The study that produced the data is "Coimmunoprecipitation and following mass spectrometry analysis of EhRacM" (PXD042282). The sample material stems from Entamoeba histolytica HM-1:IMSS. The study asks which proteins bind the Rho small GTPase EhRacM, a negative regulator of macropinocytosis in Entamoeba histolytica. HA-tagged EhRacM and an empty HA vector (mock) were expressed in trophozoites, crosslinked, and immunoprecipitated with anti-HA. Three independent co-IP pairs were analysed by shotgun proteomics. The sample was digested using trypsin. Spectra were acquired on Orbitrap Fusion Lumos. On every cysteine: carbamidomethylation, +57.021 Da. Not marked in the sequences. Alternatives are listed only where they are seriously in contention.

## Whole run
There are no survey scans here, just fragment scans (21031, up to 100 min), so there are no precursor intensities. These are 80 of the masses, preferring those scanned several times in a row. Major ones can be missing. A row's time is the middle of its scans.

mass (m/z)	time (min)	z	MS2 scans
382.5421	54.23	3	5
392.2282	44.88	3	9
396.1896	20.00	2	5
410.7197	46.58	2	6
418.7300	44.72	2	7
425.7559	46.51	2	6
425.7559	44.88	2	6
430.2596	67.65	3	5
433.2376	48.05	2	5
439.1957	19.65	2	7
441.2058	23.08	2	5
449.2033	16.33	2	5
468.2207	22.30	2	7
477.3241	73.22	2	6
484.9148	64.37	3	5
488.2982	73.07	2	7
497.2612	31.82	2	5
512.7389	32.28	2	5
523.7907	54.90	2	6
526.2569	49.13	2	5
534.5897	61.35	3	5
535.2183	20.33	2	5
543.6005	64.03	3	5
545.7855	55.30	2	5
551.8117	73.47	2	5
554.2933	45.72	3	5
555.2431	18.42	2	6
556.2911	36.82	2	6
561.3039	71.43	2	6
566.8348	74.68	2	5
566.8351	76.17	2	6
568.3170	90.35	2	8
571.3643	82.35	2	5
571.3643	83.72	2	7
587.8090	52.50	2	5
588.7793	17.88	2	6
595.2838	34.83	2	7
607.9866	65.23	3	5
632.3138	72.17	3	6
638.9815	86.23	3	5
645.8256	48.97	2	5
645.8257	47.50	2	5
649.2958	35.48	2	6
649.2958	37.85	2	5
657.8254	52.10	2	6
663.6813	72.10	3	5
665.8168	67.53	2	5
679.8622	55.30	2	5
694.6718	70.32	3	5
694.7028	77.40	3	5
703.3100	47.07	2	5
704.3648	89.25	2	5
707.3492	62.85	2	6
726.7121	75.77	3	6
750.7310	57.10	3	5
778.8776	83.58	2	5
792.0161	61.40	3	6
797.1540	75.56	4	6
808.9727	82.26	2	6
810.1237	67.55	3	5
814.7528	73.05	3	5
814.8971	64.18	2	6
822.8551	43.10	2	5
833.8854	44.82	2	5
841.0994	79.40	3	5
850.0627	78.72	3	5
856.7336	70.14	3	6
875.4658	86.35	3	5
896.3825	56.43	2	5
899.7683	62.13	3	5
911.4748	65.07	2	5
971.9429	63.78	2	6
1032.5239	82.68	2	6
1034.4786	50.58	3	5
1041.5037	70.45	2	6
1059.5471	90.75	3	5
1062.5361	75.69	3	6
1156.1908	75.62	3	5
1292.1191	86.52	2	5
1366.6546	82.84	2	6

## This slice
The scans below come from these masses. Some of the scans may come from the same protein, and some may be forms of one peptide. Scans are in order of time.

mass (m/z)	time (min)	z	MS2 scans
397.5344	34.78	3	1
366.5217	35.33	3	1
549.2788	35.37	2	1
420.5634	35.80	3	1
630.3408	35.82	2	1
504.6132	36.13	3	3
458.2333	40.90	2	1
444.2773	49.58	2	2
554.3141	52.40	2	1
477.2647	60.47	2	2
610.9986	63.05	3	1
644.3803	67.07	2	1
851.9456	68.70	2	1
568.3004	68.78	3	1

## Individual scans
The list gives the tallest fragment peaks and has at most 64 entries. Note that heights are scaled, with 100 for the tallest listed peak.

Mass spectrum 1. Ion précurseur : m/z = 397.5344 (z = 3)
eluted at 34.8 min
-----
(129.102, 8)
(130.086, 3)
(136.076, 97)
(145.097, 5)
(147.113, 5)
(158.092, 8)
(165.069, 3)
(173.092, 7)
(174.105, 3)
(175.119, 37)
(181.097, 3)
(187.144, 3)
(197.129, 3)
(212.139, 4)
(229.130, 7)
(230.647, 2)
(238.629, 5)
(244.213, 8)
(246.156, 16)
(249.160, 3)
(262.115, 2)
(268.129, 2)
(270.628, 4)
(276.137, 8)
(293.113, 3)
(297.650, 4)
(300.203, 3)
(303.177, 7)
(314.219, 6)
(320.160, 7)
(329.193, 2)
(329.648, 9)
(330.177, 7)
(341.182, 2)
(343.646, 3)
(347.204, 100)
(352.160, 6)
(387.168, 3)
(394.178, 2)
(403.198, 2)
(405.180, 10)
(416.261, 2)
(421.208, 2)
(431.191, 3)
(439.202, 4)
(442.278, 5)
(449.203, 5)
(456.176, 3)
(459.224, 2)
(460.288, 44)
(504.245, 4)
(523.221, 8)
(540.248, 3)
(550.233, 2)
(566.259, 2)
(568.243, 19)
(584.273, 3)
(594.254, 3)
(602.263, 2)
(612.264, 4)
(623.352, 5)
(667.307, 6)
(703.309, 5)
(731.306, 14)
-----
Annotation: y1 (175.119), y2 (246.156), y3 (347.204), y3(2+) (174.105), y4 (460.288), y4(2+) (230.647), y5 (623.352), b2 (276.137), b3 (405.180), b4 (568.243), b5 (731.306), y1-NH3 (158.092), y2-NH3 (229.130), y3-H2O (329.193), y3-NH3 (330.177), y4-H2O (442.278), y5-H2O(2+) (303.177), b2-CH4SO (212.139), b3-CH4SO (341.182), b3-H2O (387.168), b4-CH4SO (504.245), b4-H2O (550.233), b5-CH4SO (667.307), a4 (540.248), a5 (703.309), internal-TA-CO (145.097), internal-TA (173.092), internal-EY (293.113), internal-KEY-H2O (403.198), internal-KEY (421.208), internal-EYY (456.176), internal-KEYY (584.273), imm. Y (136.076)
Likeliest peptide: M(+15.99)KEYYITAR
Confidence in the match: near certain, 99%

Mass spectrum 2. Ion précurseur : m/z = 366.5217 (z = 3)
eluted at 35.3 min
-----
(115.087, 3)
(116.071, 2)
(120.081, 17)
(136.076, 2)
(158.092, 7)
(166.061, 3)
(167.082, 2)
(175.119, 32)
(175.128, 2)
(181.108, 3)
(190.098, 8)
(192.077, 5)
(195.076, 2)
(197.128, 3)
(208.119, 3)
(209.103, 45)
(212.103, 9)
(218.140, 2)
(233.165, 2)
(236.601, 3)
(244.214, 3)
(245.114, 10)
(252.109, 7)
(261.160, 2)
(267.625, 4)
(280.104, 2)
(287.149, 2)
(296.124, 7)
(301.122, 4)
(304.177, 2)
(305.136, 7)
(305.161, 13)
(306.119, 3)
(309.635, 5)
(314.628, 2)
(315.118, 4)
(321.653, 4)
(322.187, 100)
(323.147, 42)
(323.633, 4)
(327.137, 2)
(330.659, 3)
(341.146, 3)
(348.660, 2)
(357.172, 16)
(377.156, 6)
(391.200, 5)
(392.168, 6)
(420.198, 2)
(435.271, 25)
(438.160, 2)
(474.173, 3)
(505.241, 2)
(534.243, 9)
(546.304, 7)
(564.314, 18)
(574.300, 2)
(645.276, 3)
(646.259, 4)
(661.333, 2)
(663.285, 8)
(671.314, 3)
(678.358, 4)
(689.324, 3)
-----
Annotation: y1 (175.119), y2 (322.187), y3 (435.271), y3(2+) (218.140), y4 (564.314), y5 (678.358), b2 (209.103), b3 (323.147), b4 (420.198), b5 (534.243), b5(2+) (267.625), b6 (663.285), y1-NH3 (158.092), y2-H2O (304.177), y2-NH3 (305.161), y4-H2O (546.304), y5-NH3 (661.333), y8-NH3(2+) (505.241), b3-H2O (305.136), b3-NH3 (306.119), b6-H2O (645.276), b6-NH3 (646.259), b6-NH3(2+) (323.633), a2 (181.108), internal-NP (212.103), internal-IF-CO (233.165), internal-HN (252.109), internal-IF (261.160), internal-PNE (341.146), imm. F (120.081)
Likeliest peptide: AHNPNEIFR
Confidence in the match: near certain, 99%

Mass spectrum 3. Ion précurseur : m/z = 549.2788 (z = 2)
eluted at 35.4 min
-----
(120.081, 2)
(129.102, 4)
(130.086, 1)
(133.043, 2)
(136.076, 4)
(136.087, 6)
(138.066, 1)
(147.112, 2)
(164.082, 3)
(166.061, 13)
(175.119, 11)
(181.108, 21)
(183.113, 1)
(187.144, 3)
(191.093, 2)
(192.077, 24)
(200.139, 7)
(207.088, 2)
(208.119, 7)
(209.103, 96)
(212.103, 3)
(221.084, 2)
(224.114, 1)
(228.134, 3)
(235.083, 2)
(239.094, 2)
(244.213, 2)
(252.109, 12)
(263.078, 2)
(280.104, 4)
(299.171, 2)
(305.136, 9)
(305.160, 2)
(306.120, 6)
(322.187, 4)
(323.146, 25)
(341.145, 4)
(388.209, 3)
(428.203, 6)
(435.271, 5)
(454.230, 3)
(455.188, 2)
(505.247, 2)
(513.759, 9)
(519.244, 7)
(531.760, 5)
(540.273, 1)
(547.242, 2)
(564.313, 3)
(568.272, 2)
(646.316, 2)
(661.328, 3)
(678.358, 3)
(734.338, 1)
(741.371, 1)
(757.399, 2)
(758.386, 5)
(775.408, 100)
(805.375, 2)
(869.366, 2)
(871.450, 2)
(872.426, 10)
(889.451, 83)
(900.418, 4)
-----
Same neutral mass as scan 2, at another charge and at about the same time. Recurring here: scan 2's b2, b3, y1, y2, y3, y4 and y5.
Annotation: y1 (175.119), y2 (322.187), y3 (435.271), y4 (564.313), y5 (678.358), y6 (775.408), y6(2+) (388.209), y7 (889.451), y8(2+) (513.759), b2 (209.103), b3 (323.146), y2-NH3 (305.160), y5-NH3 (661.328), y6-H2O (757.399), y6-NH3 (758.386), y7-H2O (871.450), y7-NH3 (872.426), y8-NH3(2+) (505.247), b2-H2O (191.093), b3-H2O (305.136), b3-NH3 (306.120), a2 (181.108), p-H2O(2+) (540.273), internal-NP (212.103), internal-HN-CO (224.114), internal-HN (252.109), internal-PNE (341.145), internal-PNEI (454.230), internal-NPNE (455.188), imm. F (120.081)
Likeliest peptide: AHNPNEIFR
Confidence in the match: near certain, 99%

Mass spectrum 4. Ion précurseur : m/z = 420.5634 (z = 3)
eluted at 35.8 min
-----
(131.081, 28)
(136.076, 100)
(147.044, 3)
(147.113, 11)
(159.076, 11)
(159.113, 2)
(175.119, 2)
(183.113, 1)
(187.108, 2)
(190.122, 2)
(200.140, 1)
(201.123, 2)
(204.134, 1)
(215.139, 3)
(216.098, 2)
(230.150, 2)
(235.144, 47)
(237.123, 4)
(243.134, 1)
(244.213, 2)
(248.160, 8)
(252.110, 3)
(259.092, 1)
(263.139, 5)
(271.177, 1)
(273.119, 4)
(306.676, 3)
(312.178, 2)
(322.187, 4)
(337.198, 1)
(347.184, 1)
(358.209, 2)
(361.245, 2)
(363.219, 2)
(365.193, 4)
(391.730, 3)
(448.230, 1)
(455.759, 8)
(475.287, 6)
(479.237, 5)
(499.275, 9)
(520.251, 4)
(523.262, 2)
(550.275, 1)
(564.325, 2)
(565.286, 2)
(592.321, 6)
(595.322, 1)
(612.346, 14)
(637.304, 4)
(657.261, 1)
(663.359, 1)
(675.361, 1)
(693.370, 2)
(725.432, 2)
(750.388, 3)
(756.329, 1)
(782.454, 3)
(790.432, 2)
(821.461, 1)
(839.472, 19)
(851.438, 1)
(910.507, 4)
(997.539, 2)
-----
Annotation: y1 (147.113), y2 (248.160), y3 (361.245), y4 (475.287), y5 (612.346), y5(2+) (306.676), y6 (725.432), y6(2+) (363.219), y7 (782.454), y7(2+) (391.730), y8 (839.472), y9 (910.507), y9(2+) (455.759), y10 (997.539), y10(2+) (499.275), b2 (263.139), y2-H2O (230.150), y5-NH3 (595.322), y8-H2O (821.461), a2 (235.144), internal-SA-CO (131.081), internal-SA (159.076), internal-VS-CO (159.113), internal-VS (187.108), internal-IT (215.139), internal-SAG (216.098), internal-HN (252.110), internal-SAGG (273.119), internal-IHN (365.193), imm. Y (136.076)
Likeliest peptide: YVSAGGIHNITK
Confidence in the match: near certain, 99%

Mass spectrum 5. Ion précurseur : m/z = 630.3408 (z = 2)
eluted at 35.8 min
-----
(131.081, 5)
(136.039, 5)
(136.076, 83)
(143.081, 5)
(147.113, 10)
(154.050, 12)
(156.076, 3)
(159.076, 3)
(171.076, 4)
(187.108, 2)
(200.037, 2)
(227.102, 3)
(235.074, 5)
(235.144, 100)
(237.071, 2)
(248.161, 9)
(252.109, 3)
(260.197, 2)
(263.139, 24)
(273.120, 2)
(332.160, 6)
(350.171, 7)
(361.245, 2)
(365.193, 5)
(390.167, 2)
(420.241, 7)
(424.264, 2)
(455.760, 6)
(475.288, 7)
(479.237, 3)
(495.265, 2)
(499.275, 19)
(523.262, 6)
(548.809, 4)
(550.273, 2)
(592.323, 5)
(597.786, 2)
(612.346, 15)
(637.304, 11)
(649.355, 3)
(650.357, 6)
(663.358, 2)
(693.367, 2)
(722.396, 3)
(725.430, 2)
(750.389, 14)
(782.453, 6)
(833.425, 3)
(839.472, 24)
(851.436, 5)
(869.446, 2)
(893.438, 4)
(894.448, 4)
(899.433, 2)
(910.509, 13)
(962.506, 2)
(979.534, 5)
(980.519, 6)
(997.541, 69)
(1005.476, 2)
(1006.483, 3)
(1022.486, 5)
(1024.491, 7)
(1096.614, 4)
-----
Same neutral mass as scan 4, in a different charge state and at about the same time. The peaks in common include scan 4's y5, y6, y7, y8, y9, y9(2+), y10 and y10(2+).
Annotation: y1 (147.113), y2 (248.161), y3 (361.245), y4 (475.288), y5 (612.346), y6 (725.430), y7 (782.453), y8 (839.472), y8(2+) (420.241), y9 (910.509), y9(2+) (455.760), y10 (997.541), y10(2+) (499.275), y11 (1096.614), y11(2+) (548.809), b2 (263.139), b3 (350.171), b9 (899.433), y10-H2O (979.534), y10-NH3 (980.519), b3-H2O (332.160), a2 (235.144), internal-SA-CO (131.081), internal-SA (159.076), internal-VS (187.108), internal-HN (252.109), internal-SAGG (273.120), internal-IHN (365.193), imm. Y (136.076)
Likeliest peptide: YVSAGGIHNITK
Confidence in the match: near certain, 99%

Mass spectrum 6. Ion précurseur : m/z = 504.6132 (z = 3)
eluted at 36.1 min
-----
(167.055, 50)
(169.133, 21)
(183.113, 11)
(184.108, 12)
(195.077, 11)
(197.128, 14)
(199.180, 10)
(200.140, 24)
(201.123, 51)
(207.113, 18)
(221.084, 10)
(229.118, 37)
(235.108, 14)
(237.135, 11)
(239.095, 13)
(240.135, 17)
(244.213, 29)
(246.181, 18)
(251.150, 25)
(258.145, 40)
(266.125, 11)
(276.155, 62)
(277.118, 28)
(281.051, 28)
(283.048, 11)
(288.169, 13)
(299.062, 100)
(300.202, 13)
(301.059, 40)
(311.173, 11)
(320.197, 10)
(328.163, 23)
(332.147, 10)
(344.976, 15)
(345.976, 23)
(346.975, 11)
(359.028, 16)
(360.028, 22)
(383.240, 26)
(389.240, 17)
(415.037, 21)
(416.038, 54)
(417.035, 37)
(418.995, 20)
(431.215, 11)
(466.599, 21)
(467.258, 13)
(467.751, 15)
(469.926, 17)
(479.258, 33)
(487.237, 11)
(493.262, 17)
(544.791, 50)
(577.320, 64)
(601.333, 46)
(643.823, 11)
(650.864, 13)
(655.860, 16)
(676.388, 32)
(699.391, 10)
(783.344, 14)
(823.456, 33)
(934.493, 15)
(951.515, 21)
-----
Annotation: y2 (246.181), y3 (383.240), y5 (577.320), y6 (676.388), y7 (823.456), y8 (951.515), y9(2+) (544.791), y10(2+) (601.333), y11(2+) (650.864), y12(2+) (699.391), y12(3+) (466.599), b3 (311.173), y8-NH3 (934.493), y8-NH3(2+) (467.751), b2-NH3 (195.077), a2 (184.108), internal-GHH (332.147), internal-VGHH (431.215)
Likeliest peptide: NPVLHQFVGHHVK
Confidence in the match: near certain, 99%

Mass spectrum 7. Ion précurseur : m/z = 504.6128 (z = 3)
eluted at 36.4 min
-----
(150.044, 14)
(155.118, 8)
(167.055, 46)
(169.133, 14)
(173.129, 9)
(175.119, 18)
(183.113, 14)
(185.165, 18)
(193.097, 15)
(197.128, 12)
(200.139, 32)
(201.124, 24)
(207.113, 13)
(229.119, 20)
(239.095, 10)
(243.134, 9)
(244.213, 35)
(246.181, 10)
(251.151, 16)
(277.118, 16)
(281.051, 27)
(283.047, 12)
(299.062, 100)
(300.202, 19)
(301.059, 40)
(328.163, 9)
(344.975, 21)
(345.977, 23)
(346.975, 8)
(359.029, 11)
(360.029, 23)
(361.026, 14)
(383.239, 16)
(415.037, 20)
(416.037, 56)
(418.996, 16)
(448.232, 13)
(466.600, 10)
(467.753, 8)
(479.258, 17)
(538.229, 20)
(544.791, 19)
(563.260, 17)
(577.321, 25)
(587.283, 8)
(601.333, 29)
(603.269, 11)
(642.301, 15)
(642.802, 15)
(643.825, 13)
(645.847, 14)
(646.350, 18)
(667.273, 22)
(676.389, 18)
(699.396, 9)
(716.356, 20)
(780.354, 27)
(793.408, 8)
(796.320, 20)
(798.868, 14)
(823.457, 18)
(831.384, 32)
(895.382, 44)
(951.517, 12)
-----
Same precursor as scan 6 and at about the same time. Recurring here: scan 6's y5, y6, y7, y8, y9(2+), y10(2+), y12(2+) and y12(3+).
Annotation: y2 (246.181), y3 (383.239), y5 (577.321), y6 (676.389), y7 (823.457), y8 (951.517), y9(2+) (544.791), y10(2+) (601.333), y12(2+) (699.396), y12(3+) (466.600), y8-NH3(2+) (467.753)
Likeliest peptide: NPVLHQFVGHHVK
Confidence in the match: very likely, 90%

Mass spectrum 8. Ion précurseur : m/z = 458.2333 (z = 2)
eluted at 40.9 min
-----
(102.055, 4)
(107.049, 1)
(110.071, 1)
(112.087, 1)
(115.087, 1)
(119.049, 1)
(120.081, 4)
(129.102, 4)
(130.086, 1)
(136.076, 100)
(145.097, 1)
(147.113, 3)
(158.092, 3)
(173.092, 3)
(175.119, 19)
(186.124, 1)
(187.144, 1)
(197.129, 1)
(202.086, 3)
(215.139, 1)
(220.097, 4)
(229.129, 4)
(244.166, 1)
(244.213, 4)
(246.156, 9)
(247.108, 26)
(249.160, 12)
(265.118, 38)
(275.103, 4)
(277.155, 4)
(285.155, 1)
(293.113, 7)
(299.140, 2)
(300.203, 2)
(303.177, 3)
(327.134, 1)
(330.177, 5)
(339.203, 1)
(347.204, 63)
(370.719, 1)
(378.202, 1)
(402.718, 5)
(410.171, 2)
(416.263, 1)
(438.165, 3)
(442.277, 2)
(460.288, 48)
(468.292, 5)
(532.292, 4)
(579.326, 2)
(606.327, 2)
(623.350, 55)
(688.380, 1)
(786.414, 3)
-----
Compared with scan 1, the neutral mass is about 275.13 Da lighter. The peaks in common include that scan's y1, y2, y3, y4 and y5. Shifted by that mass: that scan's b4 to 293.113 (b2 here).
Annotation: y1 (175.119), y2 (246.156), y3 (347.204), y4 (460.288), y5 (623.350), y6 (786.414), b2 (293.113), y1-NH3 (158.092), y2-NH3 (229.129), y3-NH3 (330.177), y4-H2O (442.277), y5-NH3 (606.327), y5-H2O(2+) (303.177), b2-H2O (275.103), b3-H2O (438.165), a1 (102.055), a2 (265.118), internal-TA-CO (145.097), internal-TA (173.092), internal-IT-CO (187.144), internal-IT-H2O (197.129), internal-IT (215.139), internal-YI-CO (249.160), internal-YI (277.155), internal-YY-CO (299.140), internal-YY (327.134), internal-YIT (378.202), imm. R-NH3 (112.087), imm. Y (136.076)
Likeliest peptide: EYYITAR
Confidence in the match: near certain, 99%

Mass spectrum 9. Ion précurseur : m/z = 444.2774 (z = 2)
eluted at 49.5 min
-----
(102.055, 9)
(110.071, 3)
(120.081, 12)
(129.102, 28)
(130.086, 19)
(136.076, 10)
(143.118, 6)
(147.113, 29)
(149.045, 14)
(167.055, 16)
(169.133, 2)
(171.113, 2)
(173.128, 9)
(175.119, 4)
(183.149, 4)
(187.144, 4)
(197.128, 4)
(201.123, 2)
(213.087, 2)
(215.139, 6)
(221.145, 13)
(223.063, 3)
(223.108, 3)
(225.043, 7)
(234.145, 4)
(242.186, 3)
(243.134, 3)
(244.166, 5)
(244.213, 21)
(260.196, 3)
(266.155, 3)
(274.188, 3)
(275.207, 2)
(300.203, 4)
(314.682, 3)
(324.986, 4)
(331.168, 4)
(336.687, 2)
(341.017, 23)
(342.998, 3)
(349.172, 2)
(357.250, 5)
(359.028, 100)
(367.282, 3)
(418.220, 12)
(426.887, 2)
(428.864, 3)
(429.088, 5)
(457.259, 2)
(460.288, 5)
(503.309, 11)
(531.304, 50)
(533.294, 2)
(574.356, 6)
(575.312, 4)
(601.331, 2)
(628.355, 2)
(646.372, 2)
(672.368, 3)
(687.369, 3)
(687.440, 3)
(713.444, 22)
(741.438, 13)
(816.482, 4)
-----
Annotation: y1 (147.113), y2 (260.196), y3 (357.250), b3 (418.220), b4 (531.304), b4(2+) (266.155), b5 (628.355), b5(2+) (314.682), b6 (741.438), y1-H2O (129.102), y1-NH3 (130.086), y2-H2O (242.186), a4 (503.309), a6 (713.444), imm. F (120.081)
Likeliest peptide: RFNLPIK
Confidence in the match: likely, 80%

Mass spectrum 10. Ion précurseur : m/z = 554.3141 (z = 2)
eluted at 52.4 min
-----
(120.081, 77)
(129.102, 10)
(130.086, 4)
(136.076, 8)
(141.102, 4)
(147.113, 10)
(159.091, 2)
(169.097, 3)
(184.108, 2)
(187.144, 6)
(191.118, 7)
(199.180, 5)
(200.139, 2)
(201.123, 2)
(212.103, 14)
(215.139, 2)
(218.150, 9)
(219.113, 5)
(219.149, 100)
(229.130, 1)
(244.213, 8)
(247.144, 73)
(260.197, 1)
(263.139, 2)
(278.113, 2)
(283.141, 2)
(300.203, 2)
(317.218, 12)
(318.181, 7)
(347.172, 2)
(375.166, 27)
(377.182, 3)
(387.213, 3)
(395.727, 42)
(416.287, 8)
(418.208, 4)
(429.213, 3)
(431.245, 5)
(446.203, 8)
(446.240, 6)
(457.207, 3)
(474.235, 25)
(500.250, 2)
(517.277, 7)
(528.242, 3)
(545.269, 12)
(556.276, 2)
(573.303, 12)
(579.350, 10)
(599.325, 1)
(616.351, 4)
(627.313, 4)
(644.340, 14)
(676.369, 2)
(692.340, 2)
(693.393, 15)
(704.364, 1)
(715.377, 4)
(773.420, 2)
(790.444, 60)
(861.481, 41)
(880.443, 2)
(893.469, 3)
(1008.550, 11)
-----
Annotation: y1 (147.113), y2 (218.150), y3 (317.218), y4 (416.287), y5 (579.350), y6 (693.393), y7 (790.444), y7(2+) (395.727), y8 (861.481), y8(2+) (431.245), y9 (1008.550), b2 (247.144), b3 (318.181), b6 (692.340), y1-H2O (129.102), y1-NH3 (130.086), y2-H2O (200.139), y2-NH3 (201.123), y6-NH3 (676.369), y7-NH3 (773.420), y7-NH3(2+) (387.213), a2 (219.149), internal-AP-CO (141.102), internal-AP (169.097), internal-PN-CO (184.108), internal-FA-CO (191.118), internal-PN (212.103), internal-FA (219.113), internal-YV (263.139), internal-NY (278.113), internal-APN (283.141), internal-PNY (375.166), internal-NYV (377.182), internal-APNY (446.203), internal-PNYV (474.235), internal-PNYVV (573.303), internal-PNYVVA (644.340), imm. F (120.081), imm. Y (136.076)
Likeliest peptide: VFAPNYVVAK
Confidence in the match: near certain, 99%

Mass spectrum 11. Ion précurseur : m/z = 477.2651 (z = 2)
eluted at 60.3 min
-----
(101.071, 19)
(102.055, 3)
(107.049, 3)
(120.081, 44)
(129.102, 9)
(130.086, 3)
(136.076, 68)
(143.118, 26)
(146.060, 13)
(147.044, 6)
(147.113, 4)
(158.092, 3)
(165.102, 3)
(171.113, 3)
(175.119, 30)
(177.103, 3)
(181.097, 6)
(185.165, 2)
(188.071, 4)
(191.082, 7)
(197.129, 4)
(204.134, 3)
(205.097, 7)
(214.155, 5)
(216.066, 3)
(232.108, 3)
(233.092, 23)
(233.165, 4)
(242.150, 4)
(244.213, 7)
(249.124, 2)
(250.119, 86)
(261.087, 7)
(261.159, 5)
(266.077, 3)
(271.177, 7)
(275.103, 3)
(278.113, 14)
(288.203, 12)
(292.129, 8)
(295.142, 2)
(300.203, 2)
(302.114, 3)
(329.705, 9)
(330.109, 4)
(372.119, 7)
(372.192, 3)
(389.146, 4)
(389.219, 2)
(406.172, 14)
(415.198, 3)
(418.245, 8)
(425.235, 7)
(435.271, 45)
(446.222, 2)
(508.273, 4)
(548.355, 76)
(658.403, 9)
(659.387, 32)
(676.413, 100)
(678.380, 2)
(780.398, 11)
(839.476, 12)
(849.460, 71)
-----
Annotation: y1 (175.119), y2 (288.203), y3 (435.271), y4 (548.355), y5 (676.413), y6 (839.476), b2 (278.113), b3 (406.172), y1-NH3 (158.092), y2-NH3 (271.177), y3-NH3 (418.245), y5-NH3 (659.387), b2-NH3 (261.087), b3-NH3 (389.146), a2 (250.119), internal-QI-CO (214.155), internal-IF-CO (233.165), internal-QI (242.150), internal-IF (261.159), internal-YQ (292.129), internal-QIF (389.219), imm. Q (101.071), imm. F (120.081), imm. Y (136.076)
Likeliest peptide: NYQIFLR
Confidence in the match: near certain, 99%

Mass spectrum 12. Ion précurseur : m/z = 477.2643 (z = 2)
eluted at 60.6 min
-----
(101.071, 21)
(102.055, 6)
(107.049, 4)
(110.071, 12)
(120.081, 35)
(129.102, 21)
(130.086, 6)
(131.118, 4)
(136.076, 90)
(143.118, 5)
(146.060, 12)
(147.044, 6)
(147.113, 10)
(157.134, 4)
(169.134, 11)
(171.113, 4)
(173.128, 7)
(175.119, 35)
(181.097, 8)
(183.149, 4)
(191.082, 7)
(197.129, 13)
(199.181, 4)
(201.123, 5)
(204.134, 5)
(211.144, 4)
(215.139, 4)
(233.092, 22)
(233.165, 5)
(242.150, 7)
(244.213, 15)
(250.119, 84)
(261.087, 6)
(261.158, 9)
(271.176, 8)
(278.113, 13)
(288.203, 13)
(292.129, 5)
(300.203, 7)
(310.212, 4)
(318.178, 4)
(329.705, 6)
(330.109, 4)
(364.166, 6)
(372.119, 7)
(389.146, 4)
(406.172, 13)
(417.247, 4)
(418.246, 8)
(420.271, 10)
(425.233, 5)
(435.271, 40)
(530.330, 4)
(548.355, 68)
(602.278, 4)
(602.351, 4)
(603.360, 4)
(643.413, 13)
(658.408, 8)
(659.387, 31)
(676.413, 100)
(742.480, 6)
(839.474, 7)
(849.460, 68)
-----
The same precursor as scan 11 and at about the same time. Shared peaks include scan 11's b2, b3, y1, y2, y3, y4, y5 and y6.
Annotation: y1 (175.119), y2 (288.203), y3 (435.271), y4 (548.355), y5 (676.413), y6 (839.474), b2 (278.113), b3 (406.172), y2-NH3 (271.176), y3-NH3 (418.246), y5-NH3 (659.387), b2-NH3 (261.087), b3-NH3 (389.146), a2 (250.119), internal-IF-CO (233.165), internal-QI (242.150), internal-IF (261.158), internal-YQ (292.129), imm. Q (101.071), imm. F (120.081), imm. Y (136.076)
Likeliest peptide: NYQIFLR
Confidence in the match: near certain, 99%

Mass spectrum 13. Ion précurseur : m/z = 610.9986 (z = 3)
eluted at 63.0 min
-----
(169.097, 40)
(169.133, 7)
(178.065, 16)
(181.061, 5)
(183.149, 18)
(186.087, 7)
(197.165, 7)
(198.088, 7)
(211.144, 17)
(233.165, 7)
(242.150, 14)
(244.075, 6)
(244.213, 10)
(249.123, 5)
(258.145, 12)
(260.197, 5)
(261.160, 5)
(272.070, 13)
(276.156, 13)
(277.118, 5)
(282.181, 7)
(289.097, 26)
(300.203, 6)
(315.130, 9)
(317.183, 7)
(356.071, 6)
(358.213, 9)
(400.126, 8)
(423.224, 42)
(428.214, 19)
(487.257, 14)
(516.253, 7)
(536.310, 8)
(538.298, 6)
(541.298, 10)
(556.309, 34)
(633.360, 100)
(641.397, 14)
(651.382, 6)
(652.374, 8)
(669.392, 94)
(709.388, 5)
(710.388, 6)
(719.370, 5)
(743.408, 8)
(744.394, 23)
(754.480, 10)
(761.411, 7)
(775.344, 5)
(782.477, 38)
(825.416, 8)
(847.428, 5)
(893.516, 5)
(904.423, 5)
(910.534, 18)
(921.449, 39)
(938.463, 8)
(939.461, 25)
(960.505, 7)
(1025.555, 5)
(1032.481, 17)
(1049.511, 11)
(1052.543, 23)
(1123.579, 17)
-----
Annotation: y2 (276.156), y3 (423.224), y4 (536.310), y5 (633.360), y5(2+) (317.183), y7 (921.449), y8 (1049.511), b5 (556.309), b6 (669.392), b7 (782.477), b8 (910.534), y2-H2O (258.145), y6-H2O (743.408), y6-NH3 (744.394), y7-NH3 (904.423), y8-NH3 (1032.481), y8-H2O(2+) (516.253), b5-H2O (538.298), b6-H2O (651.382), b8-NH3 (893.516), a6 (641.397), a7 (754.480), internal-PI-CO (183.149), internal-NA (186.087), internal-PI (211.144), internal-IF-CO (233.165), internal-LQ (242.150), internal-FE-CO (249.123), internal-IF (261.160), internal-FE (277.118), internal-QC (289.097), internal-NAE (315.130), internal-PIF (358.213), internal-INAE (428.214), internal-PIFE (487.257)
Likeliest peptide: KINAELLQCQPIFEK
Confidence in the match: near certain, 99%

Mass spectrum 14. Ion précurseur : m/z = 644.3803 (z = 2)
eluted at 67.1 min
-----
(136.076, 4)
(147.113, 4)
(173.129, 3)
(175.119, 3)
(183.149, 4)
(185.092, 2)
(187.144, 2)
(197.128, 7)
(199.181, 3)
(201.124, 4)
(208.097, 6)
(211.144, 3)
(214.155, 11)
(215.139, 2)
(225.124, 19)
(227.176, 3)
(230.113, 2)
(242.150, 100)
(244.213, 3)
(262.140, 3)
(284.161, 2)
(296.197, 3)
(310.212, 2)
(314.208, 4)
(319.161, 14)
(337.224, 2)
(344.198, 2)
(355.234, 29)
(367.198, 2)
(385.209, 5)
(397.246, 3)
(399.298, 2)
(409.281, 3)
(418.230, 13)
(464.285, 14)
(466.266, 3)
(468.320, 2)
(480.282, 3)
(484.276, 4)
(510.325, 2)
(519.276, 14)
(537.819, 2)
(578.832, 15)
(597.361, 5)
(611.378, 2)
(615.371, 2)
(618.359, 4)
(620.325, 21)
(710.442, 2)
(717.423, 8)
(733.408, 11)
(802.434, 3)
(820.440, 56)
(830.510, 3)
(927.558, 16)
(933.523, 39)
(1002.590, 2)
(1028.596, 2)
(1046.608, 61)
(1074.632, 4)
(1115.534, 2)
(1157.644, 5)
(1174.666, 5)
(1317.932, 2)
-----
Annotation: y1 (147.113), y2 (262.140), y3 (319.161), y4 (418.230), y5 (519.276), y6 (620.325), y7 (733.408), y8 (820.440), y9 (933.523), y10 (1046.608), y11 (1174.666), b2 (242.150), b3 (355.234), b4 (468.320), y8-H2O (802.434), y10-H2O (1028.596), y11-NH3 (1157.644), y11-H2O(2+) (578.832), b2-NH3 (225.124), b3-H2O (337.224), a2 (214.155), internal-IS-CO (173.129), internal-LI-CO (199.181), internal-IS (201.124), internal-LI (227.176), internal-LIS-H2O (296.197), internal-LIS (314.208)
Likeliest peptide: IQLISITTVGDK
Confidence in the match: near certain, 99%
Probably co-isolated: LTFPLVSDIKR, 2+, precursor 644.89. Ions: y1 (175.119), b2 (215.139), y5 (618.359), y6 (717.423), y7 (830.510), y8 (927.558), y9 (1074.632)

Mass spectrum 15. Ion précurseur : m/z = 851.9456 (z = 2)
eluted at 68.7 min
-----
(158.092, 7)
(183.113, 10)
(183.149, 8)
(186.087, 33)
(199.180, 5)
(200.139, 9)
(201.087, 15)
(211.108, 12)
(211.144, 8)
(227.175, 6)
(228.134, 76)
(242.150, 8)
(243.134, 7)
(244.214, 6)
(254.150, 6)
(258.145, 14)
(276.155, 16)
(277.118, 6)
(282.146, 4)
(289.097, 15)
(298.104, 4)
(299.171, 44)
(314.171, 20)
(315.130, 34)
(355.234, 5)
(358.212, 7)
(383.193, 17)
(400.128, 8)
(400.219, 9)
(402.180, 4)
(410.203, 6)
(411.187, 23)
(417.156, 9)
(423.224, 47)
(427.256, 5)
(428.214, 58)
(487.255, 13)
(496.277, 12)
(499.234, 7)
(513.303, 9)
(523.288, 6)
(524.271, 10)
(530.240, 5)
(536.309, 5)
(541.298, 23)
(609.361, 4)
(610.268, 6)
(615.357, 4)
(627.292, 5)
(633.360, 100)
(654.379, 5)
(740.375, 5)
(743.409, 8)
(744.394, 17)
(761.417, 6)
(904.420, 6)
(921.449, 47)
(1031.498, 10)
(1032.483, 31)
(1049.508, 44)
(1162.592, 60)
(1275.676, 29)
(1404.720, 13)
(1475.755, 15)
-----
Compared with scan 13, this peptide measures about 128.10 Da lighter. The peaks in common include that scan's y2, y3, y4, y5, y7 and y8. Moved by the same mass: scan 13's b5 to 428.214 (b4 here), b6 to 541.298 (b5 here), b7 to 654.379 (b6 here).
Annotation: y2 (276.155), y3 (423.224), y4 (536.309), y5 (633.360), y6 (761.417), y7 (921.449), y8 (1049.508), y9 (1162.592), y10 (1275.676), y11 (1404.720), y12 (1475.755), b2 (228.134), b3 (299.171), b4 (428.214), b5 (541.298), b6 (654.379), y2-H2O (258.145), y6-H2O (743.409), y6-NH3 (744.394), y7-NH3 (904.420), y8-H2O (1031.498), y8-NH3 (1032.483), b2-NH3 (211.108), b3-NH3 (282.146), b4-H2O (410.203), b4-NH3 (411.187), b5-H2O (523.288), b5-NH3 (524.271), a2 (200.139), a4 (400.219), a5 (513.303), internal-NA-CO (158.092), internal-PI-CO (183.149), internal-NA (186.087), internal-LL-CO (199.180), internal-AE (201.087), internal-PI (211.144), internal-LL (227.175), internal-LQ (242.150), internal-EL (243.134), internal-FE (277.118), internal-QC (289.097), internal-AEL (314.171), internal-NAE (315.130), internal-LLQ (355.234), internal-PIF (358.212), internal-LQC (402.180), internal-QCQ (417.156), internal-AELL (427.256), internal-PIFE (487.255), internal-CQPI (499.234), internal-LQCQ (530.240)
Likeliest peptide: INAELLQCQPIFEK
Confidence in the match: near certain, 99%

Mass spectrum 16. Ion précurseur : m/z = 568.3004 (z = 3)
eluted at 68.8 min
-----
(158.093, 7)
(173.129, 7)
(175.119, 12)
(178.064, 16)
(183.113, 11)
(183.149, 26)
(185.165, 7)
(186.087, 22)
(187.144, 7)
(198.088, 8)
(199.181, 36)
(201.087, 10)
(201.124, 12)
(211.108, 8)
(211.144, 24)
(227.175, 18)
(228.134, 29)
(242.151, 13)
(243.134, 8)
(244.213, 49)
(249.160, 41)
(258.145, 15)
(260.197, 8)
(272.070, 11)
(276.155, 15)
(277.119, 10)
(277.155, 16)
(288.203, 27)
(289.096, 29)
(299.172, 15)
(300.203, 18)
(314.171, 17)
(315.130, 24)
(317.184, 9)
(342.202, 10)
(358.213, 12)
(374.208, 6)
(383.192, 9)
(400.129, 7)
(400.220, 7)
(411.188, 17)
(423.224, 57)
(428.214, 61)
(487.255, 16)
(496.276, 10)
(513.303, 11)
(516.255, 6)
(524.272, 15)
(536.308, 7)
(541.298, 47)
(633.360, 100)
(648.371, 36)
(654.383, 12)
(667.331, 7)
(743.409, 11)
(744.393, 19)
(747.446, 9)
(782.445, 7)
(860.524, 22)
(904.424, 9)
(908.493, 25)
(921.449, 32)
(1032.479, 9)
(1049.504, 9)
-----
The same neutral mass as scan 15, in a different charge state and at about the same time. Shared peaks include scan 15's b5, b6, y2, y3, y4, y5, y7 and y8.
Annotation: y2 (276.155), y3 (423.224), y4 (536.308), y5 (633.360), y5(2+) (317.184), y7 (921.449), y8 (1049.504), b2 (228.134), b3 (299.172), b4 (428.214), b5 (541.298), b6 (654.383), b7 (782.445), y2-H2O (258.145), y6-H2O (743.409), y6-NH3 (744.393), y7-NH3 (904.424), y8-NH3 (1032.479), y8-H2O(2+) (516.255), b2-NH3 (211.108), b4-NH3 (411.188), b5-NH3 (524.272), a4 (400.220), a5 (513.303), internal-NA-CO (158.093), internal-PI-CO (183.149), internal-NA (186.087), internal-LL-CO (199.181), internal-AE (201.087), internal-PI (211.144), internal-LL (227.175), internal-LQ (242.151), internal-EL (243.134), internal-FE (277.119), internal-QC (289.096), internal-AEL (314.171), internal-NAE (315.130), internal-PIF (358.213), internal-PIFE (487.255)
Likeliest peptide: INAELLQCQPIFEK
Confidence in the match: near certain, 99%

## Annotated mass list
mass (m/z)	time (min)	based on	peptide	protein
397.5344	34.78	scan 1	M(+15.99)KEYYITAR	60S ribosomal protein L18a (C4LXZ0)
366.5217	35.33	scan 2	AHNPNEIFR	60S ribosomal protein L18a (C4LXZ0)
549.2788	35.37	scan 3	AHNPNEIFR	60S ribosomal protein L18a (C4LXZ0)
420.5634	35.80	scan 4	YVSAGGIHNITK	60S ribosomal protein L18a (C4LXZ0)
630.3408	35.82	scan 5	YVSAGGIHNITK	60S ribosomal protein L18a (C4LXZ0)
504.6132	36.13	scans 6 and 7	NPVLHQFVGHHVK	60S ribosomal protein L18a (C4LXZ0)
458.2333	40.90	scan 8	EYYITAR	60S ribosomal protein L18a (C4LXZ0)
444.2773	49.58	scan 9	RFNLPIK (uncertain)	60S ribosomal protein L18a (C4LXZ0), if the peptide is right
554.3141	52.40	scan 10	VFAPNYVVAK	60S ribosomal protein L18a (C4LXZ0)
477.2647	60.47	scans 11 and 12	NYQIFLR	60S ribosomal protein L18a (C4LXZ0)
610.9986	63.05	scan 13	KINAELLQCQPIFEK	60S ribosomal protein L18a (C4LXZ0)
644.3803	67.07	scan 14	IQLISITTVGDK	60S ribosomal protein L18a (C4LXZ0)
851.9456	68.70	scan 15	INAELLQCQPIFEK	60S ribosomal protein L18a (C4LXZ0)
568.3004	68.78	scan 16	INAELLQCQPIFEK	60S ribosomal protein L18a (C4LXZ0)

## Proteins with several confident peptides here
- Scans 1, 2, 3, 4, 5, 6, 7, 8, 10, 11, 12, 13, 14, 15 and 16: 10 peptides of 60S ribosomal protein L18a (EHI_035600, C4LXZ0). These scans cover residues 1-9, 14-22, 25-34, 49-63, 70-88, 117-128 and 132-144 of its 173 residues. Scan 9 may belong here too.